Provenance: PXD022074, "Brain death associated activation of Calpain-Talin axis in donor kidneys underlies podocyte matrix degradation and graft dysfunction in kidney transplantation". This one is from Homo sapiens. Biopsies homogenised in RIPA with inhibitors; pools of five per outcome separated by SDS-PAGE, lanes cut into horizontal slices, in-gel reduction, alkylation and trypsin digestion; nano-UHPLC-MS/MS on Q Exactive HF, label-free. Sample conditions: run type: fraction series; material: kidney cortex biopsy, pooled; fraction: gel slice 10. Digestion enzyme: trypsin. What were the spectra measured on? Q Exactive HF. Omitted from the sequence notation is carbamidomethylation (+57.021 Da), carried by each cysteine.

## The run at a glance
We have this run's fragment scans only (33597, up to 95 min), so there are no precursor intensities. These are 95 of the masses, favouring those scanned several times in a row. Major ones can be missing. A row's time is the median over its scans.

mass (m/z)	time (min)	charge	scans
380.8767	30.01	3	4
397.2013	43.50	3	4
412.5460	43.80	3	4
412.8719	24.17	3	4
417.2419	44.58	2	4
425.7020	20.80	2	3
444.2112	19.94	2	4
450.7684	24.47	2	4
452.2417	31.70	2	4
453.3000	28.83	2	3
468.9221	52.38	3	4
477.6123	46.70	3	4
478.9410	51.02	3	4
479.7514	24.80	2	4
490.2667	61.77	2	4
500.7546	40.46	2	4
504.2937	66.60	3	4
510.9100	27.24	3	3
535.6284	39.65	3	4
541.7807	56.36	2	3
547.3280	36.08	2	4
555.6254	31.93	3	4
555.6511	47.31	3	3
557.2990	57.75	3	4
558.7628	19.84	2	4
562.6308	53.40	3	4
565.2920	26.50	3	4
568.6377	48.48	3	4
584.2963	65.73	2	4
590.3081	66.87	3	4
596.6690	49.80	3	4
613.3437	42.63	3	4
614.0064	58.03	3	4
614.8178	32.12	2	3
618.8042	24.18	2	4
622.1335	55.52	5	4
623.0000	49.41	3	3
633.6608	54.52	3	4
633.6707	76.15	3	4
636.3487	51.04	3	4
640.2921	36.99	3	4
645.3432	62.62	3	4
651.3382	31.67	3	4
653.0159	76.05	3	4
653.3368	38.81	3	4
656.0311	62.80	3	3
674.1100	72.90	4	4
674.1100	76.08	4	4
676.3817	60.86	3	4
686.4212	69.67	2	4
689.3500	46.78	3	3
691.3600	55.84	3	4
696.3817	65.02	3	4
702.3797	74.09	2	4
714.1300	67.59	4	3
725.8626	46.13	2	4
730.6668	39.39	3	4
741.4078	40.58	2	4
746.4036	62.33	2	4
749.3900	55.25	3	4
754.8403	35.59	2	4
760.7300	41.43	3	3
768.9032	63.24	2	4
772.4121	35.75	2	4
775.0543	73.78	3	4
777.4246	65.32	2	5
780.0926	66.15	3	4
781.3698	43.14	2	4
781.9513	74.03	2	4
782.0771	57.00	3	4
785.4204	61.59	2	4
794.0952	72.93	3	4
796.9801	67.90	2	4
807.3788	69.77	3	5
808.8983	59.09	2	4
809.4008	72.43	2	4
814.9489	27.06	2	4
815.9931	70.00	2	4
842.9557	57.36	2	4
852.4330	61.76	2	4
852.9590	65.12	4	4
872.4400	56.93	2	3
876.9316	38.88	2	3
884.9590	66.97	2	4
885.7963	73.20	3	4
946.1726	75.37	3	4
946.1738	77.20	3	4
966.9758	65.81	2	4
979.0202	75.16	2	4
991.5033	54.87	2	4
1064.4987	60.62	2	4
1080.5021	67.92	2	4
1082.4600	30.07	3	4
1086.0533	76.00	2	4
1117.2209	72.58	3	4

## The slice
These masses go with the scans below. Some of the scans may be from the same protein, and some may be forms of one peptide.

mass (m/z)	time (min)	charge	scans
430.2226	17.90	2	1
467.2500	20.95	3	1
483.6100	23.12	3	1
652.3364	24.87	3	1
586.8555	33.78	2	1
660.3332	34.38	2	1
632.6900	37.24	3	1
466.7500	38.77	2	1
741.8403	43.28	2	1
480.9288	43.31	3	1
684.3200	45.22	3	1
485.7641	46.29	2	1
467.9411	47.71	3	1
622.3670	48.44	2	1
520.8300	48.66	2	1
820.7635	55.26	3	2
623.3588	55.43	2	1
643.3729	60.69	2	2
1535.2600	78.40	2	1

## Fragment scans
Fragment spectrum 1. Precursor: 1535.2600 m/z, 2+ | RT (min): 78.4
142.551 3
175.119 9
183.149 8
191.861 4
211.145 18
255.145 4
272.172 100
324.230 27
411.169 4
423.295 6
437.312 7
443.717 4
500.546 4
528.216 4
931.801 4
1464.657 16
Interpretation: IPIIVGDYGPMWVYPTSTFDCVVADPR via the M+1 peak
Certainty: uncertain, 60%
Not ruled out: anything else (uncertain, 40%)
Identified fragments: y1 (175.119) | y2 (272.172) | b2 (211.145) | b3 (324.230) | b4 (437.312) | y2-NH3 (255.145) | a2 (183.149) | int PIIV (423.295)

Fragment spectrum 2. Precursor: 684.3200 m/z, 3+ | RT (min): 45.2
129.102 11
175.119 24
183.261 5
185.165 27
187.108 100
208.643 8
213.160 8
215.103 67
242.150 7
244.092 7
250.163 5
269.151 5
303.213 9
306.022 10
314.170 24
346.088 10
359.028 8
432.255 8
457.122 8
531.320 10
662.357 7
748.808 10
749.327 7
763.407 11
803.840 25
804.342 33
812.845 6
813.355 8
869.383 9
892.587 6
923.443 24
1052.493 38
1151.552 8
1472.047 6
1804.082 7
Interpretation: DVVIQDDDVECTMVEKR
Certainty: secure, 99%
Not ruled out: none in contention
Identified fragments: y1 (175.119) | y2 (303.213) | y3 (432.255) | y4 (531.320) | y5 (662.357) | y6 (763.407) | y7 (923.443) | y8 (1052.493) | y9 (1151.552) | y12++ (748.808) | y13++ (812.845) | y14++ (869.383) | b2 (215.103) | b3 (314.170) | y13-H2O++ (803.840) | y13-NH3++ (804.342) | a2 (187.108) | int VI-CO (185.165) | int VI (213.160) | int IQ (242.150) | int QD (244.092) | int DDD (346.088)

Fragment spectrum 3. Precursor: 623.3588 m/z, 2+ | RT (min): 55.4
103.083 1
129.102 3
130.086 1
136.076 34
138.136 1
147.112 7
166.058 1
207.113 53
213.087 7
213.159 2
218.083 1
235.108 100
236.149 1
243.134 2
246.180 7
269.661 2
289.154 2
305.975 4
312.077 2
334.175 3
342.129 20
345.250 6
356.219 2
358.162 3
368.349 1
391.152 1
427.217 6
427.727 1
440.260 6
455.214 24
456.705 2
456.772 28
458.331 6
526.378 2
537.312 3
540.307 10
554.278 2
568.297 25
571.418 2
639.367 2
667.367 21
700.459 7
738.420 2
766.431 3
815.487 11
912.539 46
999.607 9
Interpretation: YAVPDEILVVK
Certainty: secure, 99%
Not ruled out: none in contention
Identified fragments: y1 (147.112) | y2 (246.180) | y3 (345.250) | y4 (458.331) | y5 (571.418) | y6 (700.459) | y7 (815.487) | y8 (912.539) | y8++ (456.772) | b2 (235.108) | b3 (334.175) | y1-H2O (129.102) | y1-NH3 (130.086) | a2 (207.113) | int PD (213.087) | int LV (213.159) | int EI (243.134) | int PDE (342.129) | int EIL (356.219) | int DEI (358.162) | int PDEI (455.214) | int PDEIL (568.297) | int PDEILV (667.367) | immonium Y (136.076)

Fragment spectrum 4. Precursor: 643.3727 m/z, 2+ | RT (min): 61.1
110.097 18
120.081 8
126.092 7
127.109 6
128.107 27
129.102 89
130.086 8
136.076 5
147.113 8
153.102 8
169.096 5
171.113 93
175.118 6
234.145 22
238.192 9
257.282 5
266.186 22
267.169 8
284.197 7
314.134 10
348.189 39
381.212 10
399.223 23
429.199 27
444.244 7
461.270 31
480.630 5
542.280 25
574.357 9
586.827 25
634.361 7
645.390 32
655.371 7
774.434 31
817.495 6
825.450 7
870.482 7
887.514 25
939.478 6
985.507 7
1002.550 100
Interpretation: LK[Acetyl]DLEALLNSK
Certainty: uncertain, 60%
Not ruled out: [Acetyl]-LKDLEALLNSK (outside chance, 30%)
Identified fragments for the first candidate: y1 (147.113) | y2 (234.145) | y3 (348.189) | y4 (461.270) | y5 (574.357) | y6 (645.390) | y7 (774.434) | y8 (887.514) | y9 (1002.550) | y10++ (586.827) | b2 (284.197) | b3 (399.223) | y1-H2O (129.102) | y1-NH3 (130.086) | y4-NH3 (444.244) | y8-NH3 (870.482) | y9-NH3 (985.507) | b2-H2O (266.186) | b2-NH3 (267.169) | b3-H2O (381.212) | precursor-H2O++ (634.361) | int DLEA (429.199) | immonium K(ac)-NH3 (126.092)

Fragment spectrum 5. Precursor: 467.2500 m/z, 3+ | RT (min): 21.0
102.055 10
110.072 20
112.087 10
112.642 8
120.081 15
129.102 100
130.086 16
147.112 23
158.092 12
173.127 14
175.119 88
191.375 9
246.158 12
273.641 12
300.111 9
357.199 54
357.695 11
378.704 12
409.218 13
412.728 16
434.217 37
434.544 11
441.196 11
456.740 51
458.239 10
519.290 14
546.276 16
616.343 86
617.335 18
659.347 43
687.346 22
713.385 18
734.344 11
Interpretation: KREDSAPPSSVAR
Certainty: probable, 90%
Not ruled out: none in contention
Identified fragments: y1 (175.119) | y2 (246.158) | y5 (519.290) | y6 (616.343) | y7 (713.385) | y7++ (357.199) | b6 (687.346) | y1-NH3 (158.092) | a6 (659.347) | immonium E (102.055) | immonium R-NH3 (112.087)

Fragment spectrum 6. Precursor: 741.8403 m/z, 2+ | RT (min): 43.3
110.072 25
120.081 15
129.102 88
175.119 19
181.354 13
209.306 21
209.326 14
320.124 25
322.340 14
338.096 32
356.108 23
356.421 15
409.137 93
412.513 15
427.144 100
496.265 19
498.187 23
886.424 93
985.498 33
Interpretation: no peptide assigned

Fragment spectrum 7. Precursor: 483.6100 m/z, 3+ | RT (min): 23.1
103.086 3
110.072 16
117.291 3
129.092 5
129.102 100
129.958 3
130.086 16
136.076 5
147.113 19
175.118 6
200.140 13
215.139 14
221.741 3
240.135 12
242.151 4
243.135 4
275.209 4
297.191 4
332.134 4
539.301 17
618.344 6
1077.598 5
Interpretation: no confident match

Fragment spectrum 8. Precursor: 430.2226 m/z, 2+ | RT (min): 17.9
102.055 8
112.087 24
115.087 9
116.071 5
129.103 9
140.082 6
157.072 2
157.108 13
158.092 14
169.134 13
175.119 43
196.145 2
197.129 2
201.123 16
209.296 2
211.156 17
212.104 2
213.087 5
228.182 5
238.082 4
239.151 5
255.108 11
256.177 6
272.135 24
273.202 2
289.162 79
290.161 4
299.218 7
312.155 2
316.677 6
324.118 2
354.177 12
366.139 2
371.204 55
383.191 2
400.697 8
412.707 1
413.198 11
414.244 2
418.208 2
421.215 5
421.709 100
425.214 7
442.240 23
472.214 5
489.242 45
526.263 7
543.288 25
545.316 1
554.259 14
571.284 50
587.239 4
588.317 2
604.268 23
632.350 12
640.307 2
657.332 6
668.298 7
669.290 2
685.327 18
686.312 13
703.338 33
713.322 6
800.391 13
Interpretation: RVDAENR
Certainty: secure, 99%
Not ruled out: none in contention
Identified fragments: y1 (175.119) | y2 (289.162) | y3 (418.208) | y4 (489.242) | y5 (604.268) | y6 (703.338) | b2 (256.177) | b3 (371.204) | b4 (442.240) | b5 (571.284) | b6 (685.327) | y1-H2O (157.108) | y1-NH3 (158.092) | y2-NH3 (272.135) | y4-NH3 (472.214) | y5-NH3 (587.239) | y6-NH3 (686.312) | b2-NH3 (239.151) | b3-NH3 (354.177) | b4-NH3 (425.214) | b5-NH3 (554.259) | b6-NH3 (668.298) | a2 (228.182) | a4 (414.244) | a5 (543.288) | a6 (657.332) | precursor-H2O++ (421.215) | precursor-NH3++ (421.709) | immonium E (102.055) | immonium R-NH3 (112.087)

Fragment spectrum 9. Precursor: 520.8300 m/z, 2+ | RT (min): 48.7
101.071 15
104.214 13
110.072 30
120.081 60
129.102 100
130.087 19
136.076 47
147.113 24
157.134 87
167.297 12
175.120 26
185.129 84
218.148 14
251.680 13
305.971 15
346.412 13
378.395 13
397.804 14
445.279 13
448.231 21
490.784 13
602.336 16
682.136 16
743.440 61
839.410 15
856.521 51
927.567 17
Interpretation: LALGQINIAK
Certainty: probable, 90%
Not ruled out: none in contention
Identified fragments: y1 (147.113) | y2 (218.148) | y4 (445.279) | y7 (743.440) | y8 (856.521) | y9 (927.567) | b2 (185.129) | y1-H2O (129.102) | y1-NH3 (130.087) | a2 (157.134) | immonium Q (101.071)

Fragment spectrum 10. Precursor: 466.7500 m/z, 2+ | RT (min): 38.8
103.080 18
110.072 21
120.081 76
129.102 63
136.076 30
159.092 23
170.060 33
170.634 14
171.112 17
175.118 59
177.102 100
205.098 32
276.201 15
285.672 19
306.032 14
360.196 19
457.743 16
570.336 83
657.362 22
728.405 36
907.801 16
Interpretation: GFASPLGAGR
Certainty: secure, 99%
Not ruled out: none in contention
Identified fragments: y1 (175.118) | y4 (360.196) | y6 (570.336) | y6++ (285.672) | y7 (657.362) | y8 (728.405) | b2 (205.098) | a2 (177.102) | precursor-H2O++ (457.743) | int LG (171.112) | immonium F (120.081)

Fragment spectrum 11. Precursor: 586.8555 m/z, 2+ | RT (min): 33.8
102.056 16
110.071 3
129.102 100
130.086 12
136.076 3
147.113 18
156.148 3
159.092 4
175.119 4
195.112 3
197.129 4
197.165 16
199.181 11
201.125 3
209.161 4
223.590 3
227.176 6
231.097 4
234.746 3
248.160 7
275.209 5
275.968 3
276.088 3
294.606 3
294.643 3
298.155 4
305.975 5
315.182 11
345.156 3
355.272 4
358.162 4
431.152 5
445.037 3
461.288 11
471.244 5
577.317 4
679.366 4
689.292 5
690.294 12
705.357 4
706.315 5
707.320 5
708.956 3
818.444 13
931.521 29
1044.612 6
Interpretation: KILIEDWKK
Certainty: secure, 99%
Not ruled out: none in contention
Identified fragments: y1 (147.113) | y2 (275.209) | y3 (461.288) | y5 (705.357) | y6 (818.444) | y7 (931.521) | y8 (1044.612) | b3 (355.272) | y1-H2O (129.102) | y1-NH3 (130.086) | int IED (358.162) | int LIED (471.244) | immonium E (102.056) | immonium W (159.092)

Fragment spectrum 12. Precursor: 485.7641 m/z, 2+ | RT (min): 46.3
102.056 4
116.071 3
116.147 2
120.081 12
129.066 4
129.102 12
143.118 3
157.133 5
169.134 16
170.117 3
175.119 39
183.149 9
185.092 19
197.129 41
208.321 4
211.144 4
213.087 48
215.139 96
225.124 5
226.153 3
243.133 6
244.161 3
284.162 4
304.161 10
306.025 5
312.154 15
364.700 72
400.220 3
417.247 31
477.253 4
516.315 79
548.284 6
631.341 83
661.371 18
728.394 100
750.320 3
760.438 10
Interpretation: ELPDVLER
Certainty: secure, 99%
Not ruled out: none in contention
Identified fragments: y1 (175.119) | y2 (304.161) | y3 (417.247) | y4 (516.315) | y5 (631.341) | y6 (728.394) | y6++ (364.700) | b2 (243.133) | y3-NH3 (400.220) | b2-H2O (225.124) | a1 (102.056) | a2 (215.139) | precursor-NH3++ (477.253) | int LP-CO (183.149) | int PD-CO (185.092) | int LP (211.144) | int PD (213.087) | int PDV (312.154)

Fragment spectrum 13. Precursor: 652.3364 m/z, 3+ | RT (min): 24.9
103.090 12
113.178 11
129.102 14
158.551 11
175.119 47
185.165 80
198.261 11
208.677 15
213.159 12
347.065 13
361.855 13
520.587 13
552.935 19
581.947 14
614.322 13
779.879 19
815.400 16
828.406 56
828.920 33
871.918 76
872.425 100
Interpretation: VISPSEDRKQPSNNLDR
Certainty: probable, 90%
Not ruled out: none in contention
Identified fragments: y1 (175.119) | y7 (815.400) | y10++ (614.322) | y13++ (779.879) | y14++ (828.406) | y15++ (871.918) | b2 (213.159) | a2 (185.165) | y15++ M+1 (872.425)

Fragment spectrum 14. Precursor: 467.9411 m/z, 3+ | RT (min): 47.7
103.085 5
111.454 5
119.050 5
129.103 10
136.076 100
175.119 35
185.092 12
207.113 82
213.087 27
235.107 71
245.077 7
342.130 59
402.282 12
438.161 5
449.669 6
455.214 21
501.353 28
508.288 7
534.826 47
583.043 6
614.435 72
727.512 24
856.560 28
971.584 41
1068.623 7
Compared with scan 3, the neutral mass is about 156.10 Da heavier. The peaks in common include scan 3's b2. Moved by the same mass: that scan's y2 to 402.282 (y3 here), y3 to 501.353 (y4 here), y4 to 614.435 (y5 here), y5 to 727.512 (y6 here), y6 to 856.560 (y7 here).
Interpretation: YAVPDEILVVKR
Certainty: secure, 99%
Not ruled out: none in contention
Identified fragments: y1 (175.119) | y3 (402.282) | y4 (501.353) | y5 (614.435) | y6 (727.512) | y7 (856.560) | y8 (971.584) | y9 (1068.623) | y9++ (534.826) | b2 (235.107) | a2 (207.113) | int PD-CO (185.092) | int PD (213.087) | int DE (245.077) | int PDE (342.130) | int PDEI (455.214) | immonium Y (136.076)

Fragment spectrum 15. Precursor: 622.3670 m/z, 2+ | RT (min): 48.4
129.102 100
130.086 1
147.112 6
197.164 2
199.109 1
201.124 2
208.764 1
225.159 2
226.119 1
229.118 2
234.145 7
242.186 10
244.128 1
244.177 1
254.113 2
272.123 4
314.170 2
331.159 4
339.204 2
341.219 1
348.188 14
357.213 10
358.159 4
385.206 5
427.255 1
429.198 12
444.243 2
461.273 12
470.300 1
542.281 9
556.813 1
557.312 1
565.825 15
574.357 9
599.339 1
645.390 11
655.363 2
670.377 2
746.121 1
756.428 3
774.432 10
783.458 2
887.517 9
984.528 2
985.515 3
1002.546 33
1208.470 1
Interpretation: LKDLEALLNSK
Certainty: secure, 99%
Not ruled out: none in contention
Identified fragments: y1 (147.112) | y2 (234.145) | y3 (348.188) | y4 (461.273) | y5 (574.357) | y6 (645.390) | y7 (774.432) | y8 (887.517) | y9 (1002.546) | y10++ (565.825) | b2 (242.186) | b3 (357.213) | b4 (470.300) | b5 (599.339) | b6 (670.377) | b7 (783.458) | y1-H2O (129.102) | y1-NH3 (130.086) | y3-NH3 (331.159) | y4-NH3 (444.243) | y7-H2O (756.428) | y9-H2O (984.528) | y9-NH3 (985.515) | y10-H2O++ (556.813) | y10-NH3++ (557.312) | b2-NH3 (225.159) | b3-H2O (339.204) | int DL-CO (201.124) | int DL (229.118) | int KD (244.128) | int LEA (314.170) | int LLN (341.219) | int DLE (358.159) | int LEAL (427.255) | int DLEA (429.198)

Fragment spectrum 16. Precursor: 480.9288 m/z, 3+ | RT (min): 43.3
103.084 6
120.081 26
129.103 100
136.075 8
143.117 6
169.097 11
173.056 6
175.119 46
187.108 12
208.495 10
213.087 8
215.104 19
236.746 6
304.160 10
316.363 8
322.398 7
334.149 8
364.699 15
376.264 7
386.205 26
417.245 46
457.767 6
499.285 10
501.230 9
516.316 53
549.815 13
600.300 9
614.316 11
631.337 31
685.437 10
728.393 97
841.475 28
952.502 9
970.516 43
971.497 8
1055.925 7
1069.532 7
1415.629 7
Relative to scan 12, this peptide measures about 470.25 Da heavier. The peaks in common include scan 12's y1, y2, y3, y4, y5, y6 and y6++.
Interpretation: VDGAKELPDVLER
Certainty: secure, 99%
Not ruled out: none in contention
Identified fragments: y1 (175.119) | y2 (304.160) | y3 (417.245) | y4 (516.316) | y5 (631.337) | y6 (728.393) | y6++ (364.699) | y7 (841.475) | y8 (970.516) | y9++ (549.815) | b2 (215.104) | b6 (600.300) | y4-NH3 (499.285) | y5-NH3 (614.316) | y8-H2O (952.502) | a2 (187.108) | int DG (173.056) | int PD (213.087) | int GAKE (386.205)

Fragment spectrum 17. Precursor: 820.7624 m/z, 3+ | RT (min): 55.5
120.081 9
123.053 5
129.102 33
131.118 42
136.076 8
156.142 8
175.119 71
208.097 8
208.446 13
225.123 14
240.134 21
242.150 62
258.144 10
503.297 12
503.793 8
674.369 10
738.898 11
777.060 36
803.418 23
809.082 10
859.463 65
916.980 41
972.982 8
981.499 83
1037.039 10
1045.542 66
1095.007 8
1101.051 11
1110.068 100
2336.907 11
Interpretation: LQEKEDLQELNDRLAVYIDR
Certainty: probable, 90%
Not ruled out: none in contention
Identified fragments: y1 (175.119) | y8++ (503.297) | y11++ (674.369) | y12++ (738.898) | y14++ (859.463) | y15++ (916.980) | y16++ (981.499) | y17++ (1045.542) | y18++ (1110.068) | b2 (242.150) | y16-NH3++ (972.982) | y17-NH3++ (1037.039) | y18-H2O++ (1101.051) | b2-NH3 (225.123) | int EK-H2O (240.134) | int EK (258.144) | immonium Y (136.076)

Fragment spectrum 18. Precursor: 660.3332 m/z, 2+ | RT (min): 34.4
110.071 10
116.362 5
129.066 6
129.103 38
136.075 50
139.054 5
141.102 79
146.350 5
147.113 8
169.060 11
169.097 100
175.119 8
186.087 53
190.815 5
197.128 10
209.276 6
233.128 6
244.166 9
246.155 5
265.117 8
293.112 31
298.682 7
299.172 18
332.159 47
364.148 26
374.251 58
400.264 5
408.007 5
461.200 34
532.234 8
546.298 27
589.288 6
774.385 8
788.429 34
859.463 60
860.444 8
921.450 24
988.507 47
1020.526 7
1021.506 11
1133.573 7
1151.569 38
Interpretation: [Delta:H(2)C(2)]-AAYEAELGDARK
Certainty: probable, 85%
Not ruled out: anything else (outside chance, 15%)
Identified fragments: y1 (147.113) | y3 (374.251) | y5 (546.298) | y7 (788.429) | y8 (859.463) | y9 (988.507) | y10 (1151.569) | b2 (169.097) | b3 (332.159) | b4 (461.200) | y1-H2O (129.103) | a2 (141.102) | int YE-CO (265.117) | int YE (293.112) | int AYE (364.148) | immonium Y (136.075)

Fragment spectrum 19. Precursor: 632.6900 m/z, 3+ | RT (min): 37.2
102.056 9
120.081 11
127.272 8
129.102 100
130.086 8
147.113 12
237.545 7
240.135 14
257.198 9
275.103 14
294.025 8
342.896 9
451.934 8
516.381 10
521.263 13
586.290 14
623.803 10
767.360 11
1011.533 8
Interpretation: VALSLKICVRHCNVVK
Certainty: outside chance, 35%
Not ruled out: anything else (favoured, 65%)
Identified fragments: y1 (147.113) | y8 (1011.533) | y9++ (586.290) | y1-H2O (129.102) | y1-NH3 (130.086)

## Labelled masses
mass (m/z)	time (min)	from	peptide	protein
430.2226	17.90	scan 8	RVDAENR	LMNA
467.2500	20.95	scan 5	KREDSAPPSSVAR	GTPBP4
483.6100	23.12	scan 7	unlabelled	-
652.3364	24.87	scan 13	VISPSEDRKQPSNNLDR	PRKCA
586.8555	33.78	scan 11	KILIEDWKK	PRKCSH
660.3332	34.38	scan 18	[Delta:H(2)C(2)]-AAYEAELGDARK	LMNA
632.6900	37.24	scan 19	VALSLKICVRHCNVVK (only a guess)	-
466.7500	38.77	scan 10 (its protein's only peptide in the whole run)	GFASPLGAGR	CABLES1 (rests on one peptide)
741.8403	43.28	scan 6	unlabelled	-
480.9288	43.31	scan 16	VDGAKELPDVLER	PREP
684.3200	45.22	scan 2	DVVIQDDDVECTMVEKR	PRKCA (or a close relative)
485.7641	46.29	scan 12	ELPDVLER	PREP
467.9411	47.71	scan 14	YAVPDEILVVKR	ACSS1
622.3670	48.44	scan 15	LKDLEALLNSK	LMNA
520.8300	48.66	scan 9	LALGQINIAK	GTPBP4
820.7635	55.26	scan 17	LQEKEDLQELNDRLAVYIDR	LMNA
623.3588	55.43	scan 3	YAVPDEILVVK	ACSS1
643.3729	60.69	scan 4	LK[Acetyl]DLEALLNSK (site uncertain)	LMNA
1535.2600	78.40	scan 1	IPIIVGDYGPMWVYPTSTFDCVVADPR via the M+1 peak (uncertain)	SNX9, if the peptide is right

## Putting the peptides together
- Scans 2 and 13: 2 peptides of Protein kinase C alpha type (PRKCA, P17252). These scans cover residues 317-333 and 373-389 of its 672 residues. 1 of the peptides could also come from a close relative.
- Scans 3 and 14: 2 peptides of Acetyl-coenzyme A synthetase 2-like, mitochondrial (ACSS1, Q9NUB1). These scans cover residues 623-634 of its 689 residues.
- Scans 4, 8, 15, 17 and 18: 4 peptides of Prelamin-A/C (LMNA, P02545). These scans cover residues 29-48, 79-90, 134-144 and 190-196 of its 664 residues.
- Scans 5 and 9: 2 peptides of GTP-binding protein 4 (GTPBP4, Q9BZE4). These scans cover residues 94-103 and 554-566 of its 634 residues.
- Scans 12 and 16: 2 peptides of Prolyl endopeptidase (PREP, P48147). These scans cover residues 158-170 of its 710 residues.